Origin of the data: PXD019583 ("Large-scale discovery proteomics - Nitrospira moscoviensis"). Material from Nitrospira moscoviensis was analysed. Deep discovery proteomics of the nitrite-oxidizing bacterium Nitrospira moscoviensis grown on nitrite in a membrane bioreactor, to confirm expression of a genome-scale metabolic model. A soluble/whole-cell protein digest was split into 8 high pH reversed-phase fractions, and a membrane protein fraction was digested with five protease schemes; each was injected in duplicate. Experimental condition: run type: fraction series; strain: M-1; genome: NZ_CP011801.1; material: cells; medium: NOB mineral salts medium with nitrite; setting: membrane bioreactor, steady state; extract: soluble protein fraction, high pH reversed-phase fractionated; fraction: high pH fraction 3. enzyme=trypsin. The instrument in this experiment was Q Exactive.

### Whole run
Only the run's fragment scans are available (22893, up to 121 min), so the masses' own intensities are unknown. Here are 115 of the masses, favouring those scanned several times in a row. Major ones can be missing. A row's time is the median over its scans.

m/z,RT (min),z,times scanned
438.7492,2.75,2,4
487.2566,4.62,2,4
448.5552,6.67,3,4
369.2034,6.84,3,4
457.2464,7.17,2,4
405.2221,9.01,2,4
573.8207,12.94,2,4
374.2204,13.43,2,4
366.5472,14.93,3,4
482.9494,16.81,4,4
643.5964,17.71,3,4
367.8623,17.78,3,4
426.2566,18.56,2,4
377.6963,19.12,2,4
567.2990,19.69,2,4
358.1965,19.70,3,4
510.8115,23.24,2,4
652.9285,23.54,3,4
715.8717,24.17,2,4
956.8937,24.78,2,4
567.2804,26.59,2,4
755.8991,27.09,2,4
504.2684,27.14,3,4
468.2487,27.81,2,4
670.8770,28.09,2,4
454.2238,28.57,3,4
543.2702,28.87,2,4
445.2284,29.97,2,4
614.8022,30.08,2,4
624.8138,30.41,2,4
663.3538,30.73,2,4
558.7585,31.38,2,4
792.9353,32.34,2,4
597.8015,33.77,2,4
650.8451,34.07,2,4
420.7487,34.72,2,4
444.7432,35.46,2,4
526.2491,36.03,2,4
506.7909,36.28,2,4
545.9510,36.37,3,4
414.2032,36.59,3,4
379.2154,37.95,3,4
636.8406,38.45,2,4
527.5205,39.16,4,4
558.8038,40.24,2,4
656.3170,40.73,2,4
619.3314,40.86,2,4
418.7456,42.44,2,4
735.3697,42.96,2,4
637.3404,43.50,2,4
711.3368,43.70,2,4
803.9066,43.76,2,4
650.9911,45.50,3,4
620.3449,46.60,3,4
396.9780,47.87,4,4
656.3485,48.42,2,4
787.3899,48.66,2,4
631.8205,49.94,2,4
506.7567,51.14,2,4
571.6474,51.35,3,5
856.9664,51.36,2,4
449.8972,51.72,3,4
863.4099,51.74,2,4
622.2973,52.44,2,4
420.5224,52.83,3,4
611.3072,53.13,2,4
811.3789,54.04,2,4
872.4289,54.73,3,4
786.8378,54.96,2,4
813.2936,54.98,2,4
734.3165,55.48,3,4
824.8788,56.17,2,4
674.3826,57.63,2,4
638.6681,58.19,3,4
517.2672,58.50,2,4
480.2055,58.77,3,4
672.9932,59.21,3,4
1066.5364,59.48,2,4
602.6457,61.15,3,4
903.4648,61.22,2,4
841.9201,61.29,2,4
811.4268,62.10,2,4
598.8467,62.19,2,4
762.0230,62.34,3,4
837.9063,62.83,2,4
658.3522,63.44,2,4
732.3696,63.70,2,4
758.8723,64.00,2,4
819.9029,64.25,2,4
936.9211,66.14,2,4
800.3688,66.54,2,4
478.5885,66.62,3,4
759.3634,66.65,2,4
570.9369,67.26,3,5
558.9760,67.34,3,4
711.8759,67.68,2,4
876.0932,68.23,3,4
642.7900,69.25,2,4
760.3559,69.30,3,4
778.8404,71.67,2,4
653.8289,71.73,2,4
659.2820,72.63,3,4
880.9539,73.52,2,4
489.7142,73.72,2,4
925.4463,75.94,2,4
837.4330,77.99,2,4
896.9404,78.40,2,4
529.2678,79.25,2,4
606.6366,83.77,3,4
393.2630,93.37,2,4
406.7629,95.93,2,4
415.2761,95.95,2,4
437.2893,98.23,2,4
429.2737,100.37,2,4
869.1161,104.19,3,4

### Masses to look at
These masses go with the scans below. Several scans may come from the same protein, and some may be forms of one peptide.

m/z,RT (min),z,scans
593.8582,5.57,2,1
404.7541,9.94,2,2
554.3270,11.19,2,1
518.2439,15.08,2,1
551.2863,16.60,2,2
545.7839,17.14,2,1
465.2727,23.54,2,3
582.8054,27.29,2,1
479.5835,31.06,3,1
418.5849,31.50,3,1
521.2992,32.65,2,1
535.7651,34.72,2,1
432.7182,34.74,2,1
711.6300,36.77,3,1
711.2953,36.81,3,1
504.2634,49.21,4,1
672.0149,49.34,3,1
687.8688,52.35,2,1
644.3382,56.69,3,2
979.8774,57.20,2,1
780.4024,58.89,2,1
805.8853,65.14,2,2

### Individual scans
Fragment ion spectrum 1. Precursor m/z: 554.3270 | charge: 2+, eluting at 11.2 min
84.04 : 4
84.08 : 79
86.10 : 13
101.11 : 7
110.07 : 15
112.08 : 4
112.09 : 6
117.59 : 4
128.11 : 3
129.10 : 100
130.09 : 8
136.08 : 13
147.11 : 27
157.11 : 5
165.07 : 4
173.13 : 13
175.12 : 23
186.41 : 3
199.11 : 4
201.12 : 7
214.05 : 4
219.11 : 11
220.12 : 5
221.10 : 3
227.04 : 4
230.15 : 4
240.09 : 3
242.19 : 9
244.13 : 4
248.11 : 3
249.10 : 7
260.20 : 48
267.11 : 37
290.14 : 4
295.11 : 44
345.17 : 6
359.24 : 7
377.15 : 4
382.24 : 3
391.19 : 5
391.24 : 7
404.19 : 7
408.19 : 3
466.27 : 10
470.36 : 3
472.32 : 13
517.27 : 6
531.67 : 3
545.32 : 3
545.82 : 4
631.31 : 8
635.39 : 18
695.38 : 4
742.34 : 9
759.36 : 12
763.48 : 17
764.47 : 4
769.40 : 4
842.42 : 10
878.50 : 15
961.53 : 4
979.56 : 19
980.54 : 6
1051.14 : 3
Assignments: y1 (175.12) | y3 (359.24) | y4 (472.32) | y5 (635.39) | y6 (763.48) | y6^2+ (382.24) | y7 (878.50) | y8 (979.56) | b2 (230.15) | b3 (345.17) | y1-H2O (157.11) | y8-H2O (961.53) | a1 (101.11) | precursor-H2O^2+ (545.32) | precursor-NH3^2+ (545.82) | Imm-K-NH3 (84.08) | Imm-L/I (86.10) | Imm-R-NH3 (112.09) | Imm-Y (136.08)
Proposed peptide: KTDKYIIAR
Confidence: 99%
From: Large ribosomal subunit protein uL2 (rplB, A0A0K2GAK5)
Probably co-isolated: VTM[+15.9949]QNLNDR, charge 2, m/z 553.76; its peaks: b2 (201.12) | y2 (290.14) | y3 (404.19) | y4 (517.27) | y5 (631.31) | y6 (759.36)

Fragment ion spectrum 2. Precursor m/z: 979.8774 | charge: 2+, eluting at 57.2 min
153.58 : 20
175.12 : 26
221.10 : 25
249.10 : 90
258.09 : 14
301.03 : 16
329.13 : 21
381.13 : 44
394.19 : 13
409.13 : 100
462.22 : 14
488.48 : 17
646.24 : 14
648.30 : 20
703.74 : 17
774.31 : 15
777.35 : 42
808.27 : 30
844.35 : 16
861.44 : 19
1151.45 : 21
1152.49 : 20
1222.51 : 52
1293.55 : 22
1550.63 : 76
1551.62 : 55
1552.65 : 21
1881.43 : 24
Assignments: y1 (175.12) | y4 (462.22) | y5 (648.30) | y6 (777.35) | y10 (1222.51) | y11 (1293.55) | y13 (1550.63) | b2 (249.10) | b3 (409.13) | b7 (808.27) | a2 (221.10) | a3 (381.13) | int C[+57.0215]P (258.09) | int PC[+57.0215]A (329.13)
Proposed peptide: [-17.0265]-QHC[+57.0215]PC[+57.0215]AAC[+57.0215]VDEWTGER
Confidence: 99%
From: Gamma-butyrobetaine hydroxylase-like N-terminal domain-containing protein (NITMOv2_3423, A0A0K2GFS4)

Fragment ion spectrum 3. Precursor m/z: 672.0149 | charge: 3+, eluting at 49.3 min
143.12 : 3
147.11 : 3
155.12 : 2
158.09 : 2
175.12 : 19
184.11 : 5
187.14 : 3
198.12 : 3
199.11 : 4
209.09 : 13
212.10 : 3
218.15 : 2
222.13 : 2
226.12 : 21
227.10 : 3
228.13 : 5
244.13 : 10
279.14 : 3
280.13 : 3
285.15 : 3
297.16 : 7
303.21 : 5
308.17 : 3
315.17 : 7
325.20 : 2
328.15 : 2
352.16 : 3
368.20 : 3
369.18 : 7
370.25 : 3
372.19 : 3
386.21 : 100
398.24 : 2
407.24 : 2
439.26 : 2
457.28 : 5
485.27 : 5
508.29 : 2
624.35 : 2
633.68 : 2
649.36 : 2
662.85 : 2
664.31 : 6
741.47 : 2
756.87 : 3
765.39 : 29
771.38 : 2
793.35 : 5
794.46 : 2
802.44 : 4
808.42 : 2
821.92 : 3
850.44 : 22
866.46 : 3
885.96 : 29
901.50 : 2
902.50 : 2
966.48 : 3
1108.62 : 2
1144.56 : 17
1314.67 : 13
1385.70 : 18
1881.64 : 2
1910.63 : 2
Assignments: y1 (175.12) | y3 (386.21) | y5 (664.31) | y6 (793.35) | y13^2+ (765.39) | y14^2+ (821.92) | y15^2+ (850.44) | y16^2+ (885.96) | b2 (244.13) | b3 (315.17) | b4 (372.19) | b5 (485.27) | b11 (1108.62) | y1-NH3 (158.09) | y3-H2O (368.20) | y3-NH3 (369.18) | y13-NH3^2+ (756.87) | b2-H2O (226.12) | b2-NH3 (227.10) | b3-H2O (297.16) | a5 (457.28) | int PN-CO (184.11) | int PN (212.10) | int PAR (325.20) | int KAGI (370.25) | int PARVEA (624.35)
Proposed peptide: DKAGIPARVEAIEYDPNR
Confidence: 99%
From: Large ribosomal subunit protein uL2 (rplB, A0A0K2GAK5)

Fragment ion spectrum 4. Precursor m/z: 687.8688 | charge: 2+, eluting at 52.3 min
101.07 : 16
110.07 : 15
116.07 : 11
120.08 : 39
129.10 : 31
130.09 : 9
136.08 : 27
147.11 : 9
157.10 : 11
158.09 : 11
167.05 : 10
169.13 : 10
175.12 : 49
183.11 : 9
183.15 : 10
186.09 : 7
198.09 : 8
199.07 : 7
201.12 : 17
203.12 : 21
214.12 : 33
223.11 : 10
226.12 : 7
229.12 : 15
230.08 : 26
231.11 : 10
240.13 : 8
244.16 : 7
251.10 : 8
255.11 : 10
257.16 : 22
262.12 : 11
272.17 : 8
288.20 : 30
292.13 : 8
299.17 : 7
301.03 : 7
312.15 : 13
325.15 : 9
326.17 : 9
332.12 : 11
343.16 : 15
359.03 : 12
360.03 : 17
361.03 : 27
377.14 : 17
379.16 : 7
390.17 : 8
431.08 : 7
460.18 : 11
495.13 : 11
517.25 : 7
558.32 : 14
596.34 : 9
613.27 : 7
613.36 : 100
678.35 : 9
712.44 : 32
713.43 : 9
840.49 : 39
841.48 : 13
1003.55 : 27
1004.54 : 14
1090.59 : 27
Assignments: y1 (175.12) | y2 (288.20) | y5 (613.36) | y6 (712.44) | y7 (840.49) | y8 (1003.55) | y9 (1090.59) | b2 (157.10) | b3 (214.12) | y1-NH3 (158.09) | y5-NH3 (596.34) | b6-H2O (517.25) | a2 (129.10) | int GGA (186.09) | int VE-CO (201.12) | int SY-CO (223.11) | int VE (229.12) | int SY (251.10) | int YQ (292.13) | int PVE (326.17) | int SYQ (379.16) | Imm-Q (101.07) | Imm-Y (136.08)
Proposed peptide: VGGASYQVPVEIR
Confidence: 99%
From: Small ribosomal subunit protein uS7 (rpsG, A0A0K2G9L3)

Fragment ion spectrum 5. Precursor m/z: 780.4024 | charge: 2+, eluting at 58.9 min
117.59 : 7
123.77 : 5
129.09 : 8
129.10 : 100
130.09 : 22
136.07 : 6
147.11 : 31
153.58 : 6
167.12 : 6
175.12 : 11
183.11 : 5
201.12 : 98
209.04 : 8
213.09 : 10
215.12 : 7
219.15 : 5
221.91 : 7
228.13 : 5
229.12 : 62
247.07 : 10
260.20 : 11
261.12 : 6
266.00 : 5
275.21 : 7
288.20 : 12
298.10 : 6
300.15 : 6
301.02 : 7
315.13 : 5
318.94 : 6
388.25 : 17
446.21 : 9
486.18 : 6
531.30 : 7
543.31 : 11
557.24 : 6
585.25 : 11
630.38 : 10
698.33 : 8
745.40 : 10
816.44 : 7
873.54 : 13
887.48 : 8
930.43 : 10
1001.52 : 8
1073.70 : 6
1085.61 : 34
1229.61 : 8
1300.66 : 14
Assignments: y1 (147.11) | y2 (260.20) | y4 (388.25) | y6 (630.38) | y7 (745.40) | y8 (816.44) | y9 (887.48) | y10 (1001.52) | y13 (1300.66) | b4 (446.21) | b9 (930.43) | b12 (1229.61) | y1-H2O (129.10) | y1-NH3 (130.09) | int ADL (300.15)
Proposed peptide: KMADLNAADLEGAIK
Confidence: 99%
From: Large ribosomal subunit protein uL11 (rplK, A0A0K2G9T3)

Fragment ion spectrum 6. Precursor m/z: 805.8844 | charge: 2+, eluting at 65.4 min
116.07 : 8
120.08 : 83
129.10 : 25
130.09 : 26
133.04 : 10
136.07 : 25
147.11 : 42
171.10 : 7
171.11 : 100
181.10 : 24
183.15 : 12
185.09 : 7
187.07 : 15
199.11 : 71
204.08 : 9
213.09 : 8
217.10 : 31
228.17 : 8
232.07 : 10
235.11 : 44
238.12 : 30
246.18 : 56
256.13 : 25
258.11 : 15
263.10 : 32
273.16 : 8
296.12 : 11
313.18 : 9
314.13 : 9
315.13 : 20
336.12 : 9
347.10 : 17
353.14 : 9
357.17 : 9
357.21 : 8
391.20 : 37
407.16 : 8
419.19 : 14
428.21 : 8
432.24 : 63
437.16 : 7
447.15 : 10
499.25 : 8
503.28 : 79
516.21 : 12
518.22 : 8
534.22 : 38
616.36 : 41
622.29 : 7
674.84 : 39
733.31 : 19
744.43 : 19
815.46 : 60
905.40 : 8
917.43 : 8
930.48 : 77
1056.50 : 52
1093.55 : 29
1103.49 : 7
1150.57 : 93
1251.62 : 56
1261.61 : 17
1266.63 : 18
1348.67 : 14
Assignments: y1 (147.11) | y2 (246.18) | y4 (432.24) | y5 (503.28) | y6 (616.36) | y7 (744.43) | y8 (815.46) | y9 (930.48) | y10 (1093.55) | y11 (1150.57) | y12 (1251.62) | y13 (1348.67) | y13^2+ (674.84) | b2 (263.10) | b5 (518.22) | y1-H2O (129.10) | y1-NH3 (130.09) | y2-H2O (228.17) | y3-H2O (357.21) | a2 (235.11) | int PT-CO (171.11) | int PT-H2O (181.10) | int DP-CO (185.09) | int DA (187.07) | int PT (199.11) | int DP (213.09) | int PTG-H2O (238.12) | int PTG (256.13) | int AGE (258.11) | int DPT-H2O (296.12) | int AQI (313.18) | int DPT (314.13) | int DAQ (315.13) | int GYD (336.12) | int AGEV (357.17) | int PTGY (419.19) | int DAQI (428.21) | int TGYD (437.16) | int PTGYD (534.22) | Imm-F (120.08) | Imm-Y (136.07)
Proposed peptide: FDPTGYDAQIAGEVK
Confidence: 99%
From: 3-oxoacyl-[acyl-carrier-protein] synthase 2 (fabF, A0A0K2G906)

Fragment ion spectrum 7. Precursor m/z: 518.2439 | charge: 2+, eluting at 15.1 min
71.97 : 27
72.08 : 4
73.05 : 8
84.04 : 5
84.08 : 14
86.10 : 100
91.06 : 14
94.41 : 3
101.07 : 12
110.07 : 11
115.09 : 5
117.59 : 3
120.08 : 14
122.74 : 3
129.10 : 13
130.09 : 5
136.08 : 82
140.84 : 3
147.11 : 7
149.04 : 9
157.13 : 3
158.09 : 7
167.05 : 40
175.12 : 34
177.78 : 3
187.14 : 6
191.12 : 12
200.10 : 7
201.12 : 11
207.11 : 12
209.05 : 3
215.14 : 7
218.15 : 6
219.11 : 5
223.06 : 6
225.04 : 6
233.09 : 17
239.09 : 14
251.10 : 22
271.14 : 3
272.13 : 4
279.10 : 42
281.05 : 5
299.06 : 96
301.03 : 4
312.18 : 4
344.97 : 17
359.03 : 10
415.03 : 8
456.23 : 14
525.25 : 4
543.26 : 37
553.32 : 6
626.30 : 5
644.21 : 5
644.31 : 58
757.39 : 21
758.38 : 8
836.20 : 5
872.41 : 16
Assignments: y1 (175.12) | y2 (312.18) | y4 (456.23) | y5 (543.26) | y5^2+ (272.13) | y6 (644.31) | y7 (757.39) | y8 (872.41) | b2 (279.10) | y1-NH3 (158.09) | y5-H2O (525.25) | y6-H2O (626.30) | a2 (251.10) | int IT-CO (187.14) | int IT (215.14) | Imm-L/I (86.10) | Imm-H (110.07) | Imm-Y (136.08)
Proposed peptide: YDITSGSHR
Confidence: 99%
From: OsmC family protein (NITMOv2_3956, A0A0K2GHA5)

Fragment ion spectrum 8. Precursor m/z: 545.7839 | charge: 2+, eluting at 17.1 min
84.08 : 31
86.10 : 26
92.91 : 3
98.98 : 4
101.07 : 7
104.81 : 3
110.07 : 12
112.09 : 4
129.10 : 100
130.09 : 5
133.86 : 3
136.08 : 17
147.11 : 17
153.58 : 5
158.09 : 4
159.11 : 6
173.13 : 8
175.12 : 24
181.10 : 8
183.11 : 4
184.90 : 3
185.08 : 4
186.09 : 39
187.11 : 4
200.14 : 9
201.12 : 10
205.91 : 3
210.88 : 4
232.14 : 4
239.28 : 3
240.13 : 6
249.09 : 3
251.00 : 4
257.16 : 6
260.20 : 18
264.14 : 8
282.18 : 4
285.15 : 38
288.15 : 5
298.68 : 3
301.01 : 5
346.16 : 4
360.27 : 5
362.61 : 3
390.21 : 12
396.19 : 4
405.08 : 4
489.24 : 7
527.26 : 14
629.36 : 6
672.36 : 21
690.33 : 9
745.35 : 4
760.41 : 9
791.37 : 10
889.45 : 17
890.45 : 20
Assignments: y1 (175.12) | y4 (390.21) | y5 (527.26) | y5^2+ (264.14) | y6 (690.33) | y7 (791.37) | y7^2+ (396.19) | y8 (890.45) | y9^2+ (489.24) | b2 (201.12) | y1-NH3 (158.09) | b2-H2O (183.11) | b3-H2O (282.18) | a2 (173.13) | int SVT (288.15) | Imm-L/I (86.10) | Imm-H (110.07) | Imm-R-NH3 (112.09) | Imm-Y (136.08)
Proposed peptide: LSVTYHGGTR
Confidence: 99%
From: OsmC family protein (NITMOv2_3956, A0A0K2GHA5)

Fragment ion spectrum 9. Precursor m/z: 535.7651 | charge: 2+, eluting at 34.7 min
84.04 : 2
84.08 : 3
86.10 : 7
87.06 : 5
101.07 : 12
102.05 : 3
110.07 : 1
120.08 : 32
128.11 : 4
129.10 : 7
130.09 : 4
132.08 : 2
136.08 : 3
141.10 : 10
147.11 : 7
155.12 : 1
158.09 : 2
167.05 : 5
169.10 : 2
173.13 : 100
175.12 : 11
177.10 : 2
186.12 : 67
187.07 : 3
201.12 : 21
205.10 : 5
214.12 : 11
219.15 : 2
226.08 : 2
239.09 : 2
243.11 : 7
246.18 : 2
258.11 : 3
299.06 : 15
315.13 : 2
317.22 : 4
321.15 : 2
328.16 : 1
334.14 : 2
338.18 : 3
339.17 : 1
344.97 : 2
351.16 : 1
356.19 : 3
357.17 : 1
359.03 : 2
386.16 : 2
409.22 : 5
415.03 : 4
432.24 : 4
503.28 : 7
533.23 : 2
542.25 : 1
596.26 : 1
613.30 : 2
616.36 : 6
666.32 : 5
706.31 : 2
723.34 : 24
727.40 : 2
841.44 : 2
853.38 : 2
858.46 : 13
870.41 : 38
Assignments: y1 (175.12) | y2 (338.18) | y3 (409.22) | y5 (666.32) | y6 (723.34) | y7 (870.41) | b2 (201.12) | y1-NH3 (158.09) | y2-NH3 (321.15) | y6-NH3 (706.31) | y7-NH3 (853.38) | a2 (173.13) | int FG-CO (177.10) | int GE (187.07) | int FG (205.10) | int EQ (258.11) | int GEQ (315.13) | int FGE (334.14) | int GEQA (386.16) | Imm-E-H2O (84.04) | Imm-Q (101.07) | Imm-E (102.05) | Imm-F (120.08) | Imm-Y (136.08)
Proposed peptide: TVFGEQAYR
Confidence: 99%
From: 3-oxoacyl-[acyl-carrier-protein] synthase 2 (fabF, A0A0K2G906)

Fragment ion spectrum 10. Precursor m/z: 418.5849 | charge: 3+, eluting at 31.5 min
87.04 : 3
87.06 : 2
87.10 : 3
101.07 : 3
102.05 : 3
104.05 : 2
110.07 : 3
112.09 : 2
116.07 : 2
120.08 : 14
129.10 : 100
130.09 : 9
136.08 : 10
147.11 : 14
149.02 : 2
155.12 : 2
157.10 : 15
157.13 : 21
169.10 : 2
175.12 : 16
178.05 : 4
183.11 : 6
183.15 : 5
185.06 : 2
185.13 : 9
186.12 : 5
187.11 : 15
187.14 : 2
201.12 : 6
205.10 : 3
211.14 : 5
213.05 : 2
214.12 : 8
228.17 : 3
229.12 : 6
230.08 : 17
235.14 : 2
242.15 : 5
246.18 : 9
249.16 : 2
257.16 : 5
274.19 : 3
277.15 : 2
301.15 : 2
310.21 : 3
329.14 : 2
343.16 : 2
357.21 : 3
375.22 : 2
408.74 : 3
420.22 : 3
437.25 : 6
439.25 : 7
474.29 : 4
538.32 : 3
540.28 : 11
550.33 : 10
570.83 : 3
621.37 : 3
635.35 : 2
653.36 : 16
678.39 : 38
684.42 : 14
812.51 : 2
Assignments: y1 (147.11) | y2 (246.18) | y3 (375.22) | y4 (474.29) | y6 (684.42) | y7 (812.51) | y10^2+ (570.83) | b2 (229.12) | b3 (343.16) | y1-H2O (129.10) | y1-NH3 (130.09) | y2-H2O (228.17) | y3-H2O (357.21) | b5-NH3^2+ (277.15) | a2 (201.12) | Imm-N (87.06) | Imm-E (102.05)
Proposed peptide: IDNVKPIVEVK
Confidence: 99%
From: Small ribosomal subunit protein uS7 (rpsG, A0A0K2G9L3)

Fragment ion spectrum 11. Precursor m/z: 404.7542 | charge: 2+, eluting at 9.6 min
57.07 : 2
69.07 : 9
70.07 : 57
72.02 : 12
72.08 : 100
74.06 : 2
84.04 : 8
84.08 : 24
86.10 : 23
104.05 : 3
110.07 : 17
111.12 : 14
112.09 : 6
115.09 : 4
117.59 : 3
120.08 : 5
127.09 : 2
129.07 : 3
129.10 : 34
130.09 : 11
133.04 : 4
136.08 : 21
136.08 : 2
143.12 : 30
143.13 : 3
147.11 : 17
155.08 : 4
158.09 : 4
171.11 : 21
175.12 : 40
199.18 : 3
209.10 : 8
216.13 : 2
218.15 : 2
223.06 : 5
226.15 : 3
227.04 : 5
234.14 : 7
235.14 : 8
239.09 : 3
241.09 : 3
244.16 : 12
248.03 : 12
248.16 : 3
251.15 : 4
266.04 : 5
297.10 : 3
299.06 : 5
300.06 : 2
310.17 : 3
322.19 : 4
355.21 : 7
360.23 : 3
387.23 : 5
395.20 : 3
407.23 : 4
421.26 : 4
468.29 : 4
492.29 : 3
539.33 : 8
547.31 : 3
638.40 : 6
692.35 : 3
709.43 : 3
Assignments: y1 (147.11) | y2 (218.15) | y3 (355.21) | y4 (468.29) | y5 (539.33) | y6 (638.40) | y7 (709.43) | b2 (171.11) | y1-H2O (129.10) | y1-NH3 (130.09) | a2 (143.12) | int ALH (322.19) | int VALH (421.26) | Imm-V (72.08) | Imm-K-NH3 (84.08) | Imm-L/I (86.10) | Imm-H (110.07)
Proposed peptide: VAVALHAK
Confidence: 99%
From: 7-cyano-7-deazaguanine synthase (queC, A0A0K2G9F9)

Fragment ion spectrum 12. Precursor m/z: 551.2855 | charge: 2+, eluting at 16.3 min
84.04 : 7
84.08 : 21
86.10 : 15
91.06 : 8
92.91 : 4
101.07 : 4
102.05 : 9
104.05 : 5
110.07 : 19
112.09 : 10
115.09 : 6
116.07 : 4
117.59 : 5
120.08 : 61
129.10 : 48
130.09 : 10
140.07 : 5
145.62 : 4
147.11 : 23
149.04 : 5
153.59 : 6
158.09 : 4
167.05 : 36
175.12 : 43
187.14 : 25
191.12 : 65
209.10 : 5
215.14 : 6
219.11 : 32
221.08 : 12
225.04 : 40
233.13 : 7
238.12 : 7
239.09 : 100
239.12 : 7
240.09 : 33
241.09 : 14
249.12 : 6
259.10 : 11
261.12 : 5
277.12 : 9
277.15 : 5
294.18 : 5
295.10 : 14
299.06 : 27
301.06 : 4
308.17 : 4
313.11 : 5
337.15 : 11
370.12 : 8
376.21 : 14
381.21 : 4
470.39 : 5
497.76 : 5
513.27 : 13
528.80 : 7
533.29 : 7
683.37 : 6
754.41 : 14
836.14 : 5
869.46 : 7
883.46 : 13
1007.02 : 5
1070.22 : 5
Assignments: y1 (147.11) | y4 (376.21) | y5 (513.27) | y7 (683.37) | y8 (754.41) | y9 (883.46) | b2 (219.11) | y1-H2O (129.10) | y1-NH3 (130.09) | a2 (191.12) | int AVH (308.17) | Imm-E-H2O (84.04) | Imm-K-NH3 (84.08) | Imm-E (102.05) | Imm-H (110.07) | Imm-F (120.08)
Proposed peptide: AFEAAVHAGTK
Confidence: 99%
From: 7-cyano-7-deazaguanine synthase (queC, A0A0K2G9F9)

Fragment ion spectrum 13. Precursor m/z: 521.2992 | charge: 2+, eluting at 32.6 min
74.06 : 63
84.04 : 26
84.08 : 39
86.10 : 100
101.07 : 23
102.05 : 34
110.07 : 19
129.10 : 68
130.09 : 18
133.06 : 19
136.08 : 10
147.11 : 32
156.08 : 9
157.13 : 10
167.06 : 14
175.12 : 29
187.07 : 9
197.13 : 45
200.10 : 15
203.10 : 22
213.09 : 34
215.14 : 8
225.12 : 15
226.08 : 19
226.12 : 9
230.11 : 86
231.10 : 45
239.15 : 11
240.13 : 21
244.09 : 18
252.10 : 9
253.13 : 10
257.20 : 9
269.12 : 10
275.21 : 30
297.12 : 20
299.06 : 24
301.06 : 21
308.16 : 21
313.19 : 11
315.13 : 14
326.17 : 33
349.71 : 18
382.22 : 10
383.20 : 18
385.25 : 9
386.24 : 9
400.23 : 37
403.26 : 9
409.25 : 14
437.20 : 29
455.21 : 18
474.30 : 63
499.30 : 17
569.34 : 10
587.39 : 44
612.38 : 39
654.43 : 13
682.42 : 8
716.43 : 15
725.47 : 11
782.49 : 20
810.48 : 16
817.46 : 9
Assignments: y1 (147.11) | y2 (275.21) | y3 (403.26) | y4 (474.30) | y5 (587.39) | y6 (716.43) | b2 (225.12) | b3 (326.17) | b4 (455.21) | y1-H2O (129.10) | y1-NH3 (130.09) | y2-H2O (257.20) | y3-H2O (385.25) | y3-NH3 (386.24) | y6-H2O^2+ (349.71) | b3-H2O (308.16) | b4-H2O (437.20) | a1 (84.04) | a2 (197.13) | int IAQ (313.19) | Imm-T (74.06) | Imm-K-NH3 (84.08) | Imm-L/I (86.10) | Imm-Q (101.07) | Imm-E (102.05)
Proposed peptide: [-17.0265]-QLTEIAQKK
Confidence: 99%
From: Large ribosomal subunit protein uL11 (rplK, A0A0K2G9T3)
Probably co-isolated: ENAILVPQR, charge 2, m/z 520.30; its peaks: y1 (175.12) | b2 (244.09) | b3 (315.13) | y3 (400.23) | y4 (499.30) | y5 (612.38) | y6 (725.47)

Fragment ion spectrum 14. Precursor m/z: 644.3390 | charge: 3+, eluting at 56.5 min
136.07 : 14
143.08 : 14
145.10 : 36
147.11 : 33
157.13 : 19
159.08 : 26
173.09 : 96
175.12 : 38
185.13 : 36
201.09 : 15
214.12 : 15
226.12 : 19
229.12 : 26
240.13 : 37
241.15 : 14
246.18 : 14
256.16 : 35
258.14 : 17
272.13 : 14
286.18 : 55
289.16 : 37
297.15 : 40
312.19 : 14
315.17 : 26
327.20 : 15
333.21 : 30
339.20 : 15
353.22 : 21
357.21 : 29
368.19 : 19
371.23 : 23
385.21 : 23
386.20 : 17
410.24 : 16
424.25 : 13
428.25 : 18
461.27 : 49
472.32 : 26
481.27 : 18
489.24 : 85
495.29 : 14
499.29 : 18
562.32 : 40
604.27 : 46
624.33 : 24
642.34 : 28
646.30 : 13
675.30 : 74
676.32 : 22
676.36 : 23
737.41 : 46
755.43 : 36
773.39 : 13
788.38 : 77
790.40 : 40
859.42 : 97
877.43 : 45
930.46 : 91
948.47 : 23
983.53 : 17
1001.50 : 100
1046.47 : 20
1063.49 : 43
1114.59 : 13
Assignments: y1 (147.11) | y2 (246.18) | y3 (333.21) | y5 (461.27) | y6 (562.32) | y7 (676.36) | y8 (790.40) | y9 (877.43) | y10 (948.47) | y11 (1063.49) | b2 (258.14) | b3 (371.23) | b6 (642.34) | b7 (755.43) | b9 (983.53) | y9-H2O (859.42) | y10-H2O (930.46) | y11-NH3 (1046.47) | b2-H2O (240.13) | b3-H2O (353.22) | b4-H2O (424.25) | b5-H2O (495.29) | b6-H2O (624.33) | b7-H2O (737.41) | int AA (143.08) | int LA-CO (157.13) | int AS (159.08) | int LA (185.13) | int AE (201.09) | int LD (229.12) | int LAA (256.16) | int GASV (315.17) | int LAAE (385.21)
Proposed peptide: EKLAAELLDASNNTGASVK
Confidence: 99%
From: Small ribosomal subunit protein uS7 (rpsG, A0A0K2G9L3)
Probably co-isolated: TAIAAALADAENR, charge 2, m/z 643.84; its peaks: b2 (173.09) | y1 (175.12) | b3 (286.18) | y2 (289.16) | b4 (357.21) | b5 (428.25) | y4 (489.24) | b6 (499.29) | y5 (604.27) | y6 (675.30) | y7 (788.38) | y10 (1001.50) | y11 (1114.59)

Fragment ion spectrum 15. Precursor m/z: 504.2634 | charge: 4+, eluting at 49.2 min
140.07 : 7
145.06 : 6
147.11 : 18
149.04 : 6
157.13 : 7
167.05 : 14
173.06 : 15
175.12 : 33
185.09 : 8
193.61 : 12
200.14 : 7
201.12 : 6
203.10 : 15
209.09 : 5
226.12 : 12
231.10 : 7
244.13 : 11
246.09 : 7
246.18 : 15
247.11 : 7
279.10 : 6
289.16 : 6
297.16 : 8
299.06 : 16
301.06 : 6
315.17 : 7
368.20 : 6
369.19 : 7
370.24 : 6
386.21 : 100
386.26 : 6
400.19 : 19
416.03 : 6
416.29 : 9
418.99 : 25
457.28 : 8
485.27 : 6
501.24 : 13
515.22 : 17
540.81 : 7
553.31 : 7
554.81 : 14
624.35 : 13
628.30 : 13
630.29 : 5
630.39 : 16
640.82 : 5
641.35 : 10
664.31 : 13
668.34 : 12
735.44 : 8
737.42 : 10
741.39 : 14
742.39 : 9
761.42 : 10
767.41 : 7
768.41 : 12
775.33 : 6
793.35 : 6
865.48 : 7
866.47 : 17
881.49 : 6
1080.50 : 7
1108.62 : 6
Same neutral mass as scan 3, in a different charge state and at about the same time. Recurring here: that scan's b2, b3, b5, b11, y1, y3, y5 and y6.
Assignments: y1 (175.12) | y2 (289.16) | y3 (386.21) | y3^2+ (193.61) | y4 (501.24) | y5 (664.31) | y6 (793.35) | b2 (244.13) | b3 (315.17) | b5 (485.27) | b11 (1108.62) | b11^2+ (554.81) | y3-H2O (368.20) | y3-NH3 (369.19) | y6-H2O (775.33) | b2-H2O (226.12) | b3-H2O (297.16) | a5 (457.28) | int KAGI (370.24) | int PARVE (553.31) | int PARVEA (624.35)
Proposed peptide: DKAGIPARVEAIEYDPNR
Confidence: 99%
From: Large ribosomal subunit protein uL2 (rplB, A0A0K2GAK5)

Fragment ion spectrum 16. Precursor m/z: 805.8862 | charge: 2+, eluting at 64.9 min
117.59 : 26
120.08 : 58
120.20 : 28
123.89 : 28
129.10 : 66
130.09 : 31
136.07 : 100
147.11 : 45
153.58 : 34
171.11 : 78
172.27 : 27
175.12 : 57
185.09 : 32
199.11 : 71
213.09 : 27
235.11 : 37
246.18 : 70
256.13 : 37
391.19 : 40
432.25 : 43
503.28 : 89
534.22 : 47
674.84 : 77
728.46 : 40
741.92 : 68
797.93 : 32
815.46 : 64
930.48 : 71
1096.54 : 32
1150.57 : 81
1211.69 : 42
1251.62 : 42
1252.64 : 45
The same precursor as scan 6 and at about the same time. The peaks in common include that scan's y2, y4, y5, y8, y9, y11, y12 and y13^2+.
Assignments: y1 (147.11) | y2 (246.18) | y4 (432.25) | y5 (503.28) | y8 (815.46) | y9 (930.48) | y11 (1150.57) | y12 (1251.62) | y13^2+ (674.84) | y1-H2O (129.10) | y1-NH3 (130.09) | a2 (235.11) | int PT-CO (171.11) | int DP-CO (185.09) | int PT (199.11) | int DP (213.09) | int PTG (256.13) | int PTGYD (534.22) | Imm-F (120.08) | Imm-Y (136.07)
Proposed peptide: FDPTGYDAQIAGEVK
Confidence: 99%
From: 3-oxoacyl-[acyl-carrier-protein] synthase 2 (fabF, A0A0K2G906)

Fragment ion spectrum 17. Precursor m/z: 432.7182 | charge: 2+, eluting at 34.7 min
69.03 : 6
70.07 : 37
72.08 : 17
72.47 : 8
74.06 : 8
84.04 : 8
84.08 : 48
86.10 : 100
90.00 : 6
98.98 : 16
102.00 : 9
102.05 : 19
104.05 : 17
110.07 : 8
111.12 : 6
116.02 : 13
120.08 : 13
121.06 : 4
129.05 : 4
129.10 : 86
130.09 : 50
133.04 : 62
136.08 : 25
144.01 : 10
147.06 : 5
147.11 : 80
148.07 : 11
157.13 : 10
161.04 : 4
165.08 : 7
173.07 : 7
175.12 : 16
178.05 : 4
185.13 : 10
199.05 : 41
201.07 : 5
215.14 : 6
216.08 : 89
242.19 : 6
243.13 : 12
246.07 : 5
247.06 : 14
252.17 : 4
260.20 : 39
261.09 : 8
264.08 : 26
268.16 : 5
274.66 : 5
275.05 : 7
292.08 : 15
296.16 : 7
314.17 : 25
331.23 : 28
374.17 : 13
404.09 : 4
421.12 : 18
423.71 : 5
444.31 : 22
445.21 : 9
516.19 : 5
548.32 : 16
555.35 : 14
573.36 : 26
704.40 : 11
Assignments: y1 (147.11) | y2 (260.20) | y3 (331.23) | y4 (444.31) | y5 (573.36) | y6 (704.40) | b2 (292.08) | b3 (421.12) | y1-H2O (129.10) | y1-NH3 (130.09) | y2-H2O (242.19) | y5-H2O (555.35) | b4-H2O (516.19) | a1 (133.04) | a2 (264.08) | precursor-H2O^2+ (423.71) | int LA-CO (157.13) | int LA (185.13) | int EL-CO (215.14) | int EL (243.13) | int ME (261.09) | int ELA-H2O (296.16) | int ELA (314.17) | int MEL (374.17) | int MELA (445.21) | Imm-E-H2O (84.04) | Imm-K-NH3 (84.08) | Imm-L/I (86.10) | Imm-E (102.05) | Imm-M (104.05)
Proposed peptide: C[+57.0215]MELALK
Confidence: 99%
From: 3-oxoacyl-[acyl-carrier-protein] synthase 2 (fabF, A0A0K2G906)

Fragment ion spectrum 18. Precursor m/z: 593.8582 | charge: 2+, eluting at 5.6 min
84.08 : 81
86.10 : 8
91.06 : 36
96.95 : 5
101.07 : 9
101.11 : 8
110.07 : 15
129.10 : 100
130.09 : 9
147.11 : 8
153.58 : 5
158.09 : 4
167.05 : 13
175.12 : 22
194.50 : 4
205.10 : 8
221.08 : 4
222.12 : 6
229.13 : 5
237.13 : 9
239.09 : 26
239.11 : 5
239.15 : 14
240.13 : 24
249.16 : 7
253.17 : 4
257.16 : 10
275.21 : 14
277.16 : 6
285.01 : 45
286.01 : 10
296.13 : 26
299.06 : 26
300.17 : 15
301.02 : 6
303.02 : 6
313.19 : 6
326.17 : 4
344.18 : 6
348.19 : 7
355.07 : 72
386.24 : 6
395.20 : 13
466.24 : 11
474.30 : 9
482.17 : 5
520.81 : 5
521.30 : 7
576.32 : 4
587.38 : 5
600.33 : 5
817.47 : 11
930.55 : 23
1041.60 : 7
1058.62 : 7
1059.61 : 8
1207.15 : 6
Against scan 13, the neutral mass is about 145.12 Da heavier. Shared peaks include scan 13's y1, y2, y4 and y5. Moved by the same mass: scan 13's b4 to 600.33 (b5 here).
Assignments: y1 (147.11) | y2 (275.21) | y4 (474.30) | y5 (587.38) | y7 (817.47) | y8 (930.55) | y9 (1058.62) | b2 (257.16) | b5 (600.33) | b9^2+ (520.81) | y1-H2O (129.10) | y1-NH3 (130.09) | y3-NH3 (386.24) | y9-NH3 (1041.60) | y9-NH3^2+ (521.30) | b2-H2O (239.15) | b2-NH3 (240.13) | a1 (101.11) | int IAQ (313.19) | int LTE (344.18) | Imm-K-NH3 (84.08) | Imm-L/I (86.10) | Imm-Q (101.07)
Proposed peptide: KQLTEIAQKK
Confidence: 99%
From: Large ribosomal subunit protein uL11 (rplK, A0A0K2G9T3)

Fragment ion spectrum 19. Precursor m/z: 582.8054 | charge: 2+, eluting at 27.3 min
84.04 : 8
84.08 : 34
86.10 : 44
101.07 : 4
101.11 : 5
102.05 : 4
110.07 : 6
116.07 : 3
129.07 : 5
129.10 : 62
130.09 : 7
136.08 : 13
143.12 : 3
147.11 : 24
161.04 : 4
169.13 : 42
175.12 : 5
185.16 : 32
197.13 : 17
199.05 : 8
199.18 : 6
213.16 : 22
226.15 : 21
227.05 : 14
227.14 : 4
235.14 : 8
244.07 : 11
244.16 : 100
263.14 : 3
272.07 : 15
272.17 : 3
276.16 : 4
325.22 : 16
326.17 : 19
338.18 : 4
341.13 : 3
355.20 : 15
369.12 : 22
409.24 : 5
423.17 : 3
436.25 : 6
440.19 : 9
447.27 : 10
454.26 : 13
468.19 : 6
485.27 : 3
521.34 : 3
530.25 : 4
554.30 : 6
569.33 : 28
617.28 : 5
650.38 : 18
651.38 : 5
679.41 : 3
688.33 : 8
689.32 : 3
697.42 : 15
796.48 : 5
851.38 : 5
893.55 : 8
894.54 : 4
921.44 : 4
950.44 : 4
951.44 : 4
Assignments: y1 (147.11) | y2 (244.16) | y5 (569.33) | y6 (697.42) | y7 (796.48) | y8 (893.55) | y8^2+ (447.27) | b2 (272.07) | b3 (369.12) | b4 (468.19) | b8 (921.44) | y1-H2O (129.10) | y1-NH3 (130.09) | y2-H2O (226.15) | y2-NH3 (227.14) | y3-H2O (355.20) | y4-H2O (454.26) | y5-H2O^2+ (276.16) | y6-H2O (679.41) | a2 (244.07) | a3 (341.13) | a4 (440.19) | int PVK (325.22) | int PVE (326.17) | int Q[-17.0265]PVK (436.25) | int PVKPVE (650.38) | Imm-E-H2O (84.04) | Imm-K-NH3 (84.08) | Imm-K (101.11) | Imm-E (102.05)
Proposed peptide: C[+57.0215]Q[-17.0265]PVKPVEPK
Confidence: 90%
From: Gamma-butyrobetaine hydroxylase-like N-terminal domain-containing protein (NITMOv2_3423, A0A0K2GFS4)

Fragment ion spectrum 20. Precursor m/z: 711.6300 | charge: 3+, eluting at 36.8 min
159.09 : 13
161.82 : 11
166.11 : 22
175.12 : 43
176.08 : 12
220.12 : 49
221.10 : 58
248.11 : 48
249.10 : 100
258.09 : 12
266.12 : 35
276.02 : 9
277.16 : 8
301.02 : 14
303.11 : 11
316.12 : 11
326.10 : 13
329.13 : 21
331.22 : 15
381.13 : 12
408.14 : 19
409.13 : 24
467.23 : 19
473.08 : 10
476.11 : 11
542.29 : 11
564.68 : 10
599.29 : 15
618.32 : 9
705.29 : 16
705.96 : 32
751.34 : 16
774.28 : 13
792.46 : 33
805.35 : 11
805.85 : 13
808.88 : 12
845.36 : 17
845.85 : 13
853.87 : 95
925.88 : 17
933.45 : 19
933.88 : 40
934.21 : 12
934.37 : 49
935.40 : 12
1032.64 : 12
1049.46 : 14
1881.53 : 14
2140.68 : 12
Assignments: y1 (175.12) | y2 (331.22) | y2^2+ (166.11) | y5 (618.32) | y7 (933.45) | y7^2+ (467.23) | y13^2+ (805.35) | y14^2+ (853.87) | y15^2+ (933.88) | b2 (266.12) | y14-NH3^2+ (845.36) | b2-H2O (248.11) | b2-NH3 (249.10) | b3-H2O (408.14) | b3-NH3 (409.13) | precursor-H2O^3+ (705.29) | int C[+57.0215]P (258.09) | int C[+57.0215]AA (303.11) | int PC[+57.0215]A (329.13) | Imm-W (159.09)
Proposed peptide: QHC[+57.0215]PC[+57.0215]AAC[+57.0215]VDEWTGERR via the M+1 peak
Confidence: 90%
From: Gamma-butyrobetaine hydroxylase-like N-terminal domain-containing protein (NITMOv2_3423, A0A0K2GFS4)

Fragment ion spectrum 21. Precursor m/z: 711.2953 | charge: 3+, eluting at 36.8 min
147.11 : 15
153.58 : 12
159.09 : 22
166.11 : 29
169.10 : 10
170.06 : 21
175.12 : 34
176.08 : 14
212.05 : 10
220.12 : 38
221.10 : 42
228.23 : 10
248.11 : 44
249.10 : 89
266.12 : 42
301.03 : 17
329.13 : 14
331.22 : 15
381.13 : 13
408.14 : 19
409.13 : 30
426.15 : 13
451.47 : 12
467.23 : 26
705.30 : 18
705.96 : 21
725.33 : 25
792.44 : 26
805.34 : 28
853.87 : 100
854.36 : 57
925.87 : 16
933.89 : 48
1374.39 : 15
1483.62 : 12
Assignments: y1 (175.12) | y2 (331.22) | y2^2+ (166.11) | y7^2+ (467.23) | y12^2+ (725.33) | y13^2+ (805.34) | y14^2+ (853.87) | y15^2+ (933.89) | b2 (266.12) | b3 (426.15) | b2-H2O (248.11) | b2-NH3 (249.10) | b3-H2O (408.14) | b3-NH3 (409.13) | precursor-H2O^3+ (705.30) | int PC[+57.0215]A (329.13) | Imm-W (159.09)
Proposed peptide: QHC[+57.0215]PC[+57.0215]AAC[+57.0215]VDEWTGERR
Confidence: 90%
From: Gamma-butyrobetaine hydroxylase-like N-terminal domain-containing protein (NITMOv2_3423, A0A0K2GFS4)

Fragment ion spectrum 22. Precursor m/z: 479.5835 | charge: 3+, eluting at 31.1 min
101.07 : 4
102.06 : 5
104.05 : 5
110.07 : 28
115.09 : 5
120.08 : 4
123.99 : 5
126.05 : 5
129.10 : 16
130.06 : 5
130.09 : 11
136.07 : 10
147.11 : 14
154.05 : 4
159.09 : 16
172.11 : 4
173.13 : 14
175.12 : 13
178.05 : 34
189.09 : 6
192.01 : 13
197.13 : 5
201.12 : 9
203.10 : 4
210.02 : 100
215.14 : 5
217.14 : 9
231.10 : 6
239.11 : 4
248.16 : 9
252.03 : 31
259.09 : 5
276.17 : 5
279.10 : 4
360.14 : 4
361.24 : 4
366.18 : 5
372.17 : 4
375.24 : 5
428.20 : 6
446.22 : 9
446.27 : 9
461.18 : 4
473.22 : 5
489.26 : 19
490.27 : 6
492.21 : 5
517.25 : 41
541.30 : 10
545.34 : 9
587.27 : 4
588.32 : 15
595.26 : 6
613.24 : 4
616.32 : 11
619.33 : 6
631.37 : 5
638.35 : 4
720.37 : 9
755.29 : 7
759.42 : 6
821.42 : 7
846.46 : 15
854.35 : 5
Assignments: y1 (147.11) | y2 (248.16) | y3 (361.24) | y5 (619.33) | y6 (720.37) | y7 (821.42) | b4 (446.22) | b5 (517.25) | b6 (616.32) | y1-H2O (129.10) | y1-NH3 (130.09) | b4-H2O (428.20) | a5 (489.26) | a6 (588.32) | Imm-E (102.06) | Imm-M (104.05)
Proposed peptide: RGMTAVTTEELTK
Confidence: 99%
From: Large ribosomal subunit protein uL2 (rplB, A0A0K2GAK5)

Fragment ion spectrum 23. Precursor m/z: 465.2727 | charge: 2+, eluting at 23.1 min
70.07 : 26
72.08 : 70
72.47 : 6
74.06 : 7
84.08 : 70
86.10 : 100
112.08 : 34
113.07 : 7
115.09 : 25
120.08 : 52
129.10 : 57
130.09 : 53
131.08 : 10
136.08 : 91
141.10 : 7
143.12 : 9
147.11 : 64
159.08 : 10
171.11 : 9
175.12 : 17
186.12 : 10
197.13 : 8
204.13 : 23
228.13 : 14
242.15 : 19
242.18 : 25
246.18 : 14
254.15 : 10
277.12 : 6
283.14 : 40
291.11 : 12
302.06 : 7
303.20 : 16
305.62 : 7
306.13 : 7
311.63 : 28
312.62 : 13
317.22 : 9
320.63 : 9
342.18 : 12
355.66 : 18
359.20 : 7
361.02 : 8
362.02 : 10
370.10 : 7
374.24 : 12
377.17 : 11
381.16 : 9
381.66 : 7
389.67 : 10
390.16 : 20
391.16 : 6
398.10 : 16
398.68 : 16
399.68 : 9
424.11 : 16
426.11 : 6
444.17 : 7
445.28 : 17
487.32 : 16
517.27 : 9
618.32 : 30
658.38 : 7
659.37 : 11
Assignments: -
Proposed peptide: no peptide assigned

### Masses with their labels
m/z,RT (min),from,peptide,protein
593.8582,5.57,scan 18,KQLTEIAQKK,rplK
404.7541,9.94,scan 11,VAVALHAK,queC
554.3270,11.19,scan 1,KTDKYIIAR,rplB
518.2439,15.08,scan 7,YDITSGSHR,OsmC family protein (A0A0K2GHA5)
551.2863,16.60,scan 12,AFEAAVHAGTK,queC
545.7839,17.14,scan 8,LSVTYHGGTR,OsmC family protein (A0A0K2GHA5)
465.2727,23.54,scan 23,unlabelled,-
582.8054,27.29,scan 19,C[+57.0215]Q[-17.0265]PVKPVEPK,Gamma-butyrobetaine hydroxylase-like N-terminal domain-containing protein (A0A0K2GFS4)
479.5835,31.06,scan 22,RGMTAVTTEELTK,rplB
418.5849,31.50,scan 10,IDNVKPIVEVK,rpsG
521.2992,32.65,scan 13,[-17.0265]-QLTEIAQKK,rplK
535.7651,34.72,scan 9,TVFGEQAYR,fabF
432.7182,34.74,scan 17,C[+57.0215]MELALK,fabF
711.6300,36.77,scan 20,QHC[+57.0215]PC[+57.0215]AAC[+57.0215]VDEWTGERR via the M+1 peak,Gamma-butyrobetaine hydroxylase-like N-terminal domain-containing protein (A0A0K2GFS4)
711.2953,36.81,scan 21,QHC[+57.0215]PC[+57.0215]AAC[+57.0215]VDEWTGERR,Gamma-butyrobetaine hydroxylase-like N-terminal domain-containing protein (A0A0K2GFS4)
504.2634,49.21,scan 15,DKAGIPARVEAIEYDPNR,rplB
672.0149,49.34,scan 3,DKAGIPARVEAIEYDPNR,rplB
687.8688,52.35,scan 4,VGGASYQVPVEIR,rpsG
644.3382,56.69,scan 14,EKLAAELLDASNNTGASVK,rpsG
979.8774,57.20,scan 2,[-17.0265]-QHC[+57.0215]PC[+57.0215]AAC[+57.0215]VDEWTGER,Gamma-butyrobetaine hydroxylase-like N-terminal domain-containing protein (A0A0K2GFS4)
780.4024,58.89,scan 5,KMADLNAADLEGAIK,rplK
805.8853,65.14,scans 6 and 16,FDPTGYDAQIAGEVK,fabF

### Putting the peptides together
- Scans 1, 3, 15 and 22: 3 peptides of Large ribosomal subunit protein uL2 (rplB, A0A0K2GAK5). These scans cover residues 14-26, 70-87 and 264-272 of its 280 residues.
- Scans 2, 19, 20 and 21: 3 peptides of Gamma-butyrobetaine hydroxylase-like N-terminal domain-containing protein (NITMOv2_3423, A0A0K2GFS4). These scans cover residues 38-54 and 104-113 of its 118 residues.
- Scans 4, 10 and 14: 3 peptides of Small ribosomal subunit protein uS7 (rpsG, A0A0K2G9L3). These scans cover residues 66-76, 80-92 and 118-136 of its 156 residues.
- Scans 5, 13 and 18: 3 peptides of Large ribosomal subunit protein uL11 (rplK, A0A0K2G9T3). These scans cover residues 103-126 of its 141 residues.
- Scans 6, 9, 16 and 17: 3 peptides of 3-oxoacyl-[acyl-carrier-protein] synthase 2 (fabF, A0A0K2G906). These scans cover residues 44-58, 286-292 and 323-331 of its 416 residues.
- Scans 7 and 8: 2 peptides of OsmC family protein (NITMOv2_3956, A0A0K2GHA5). These scans cover residues 3-21 of its 140 residues.
- Scans 11 and 12: 2 peptides of 7-cyano-7-deazaguanine synthase (queC, A0A0K2G9F9). These scans cover residues 54-61 and 147-157 of its 232 residues.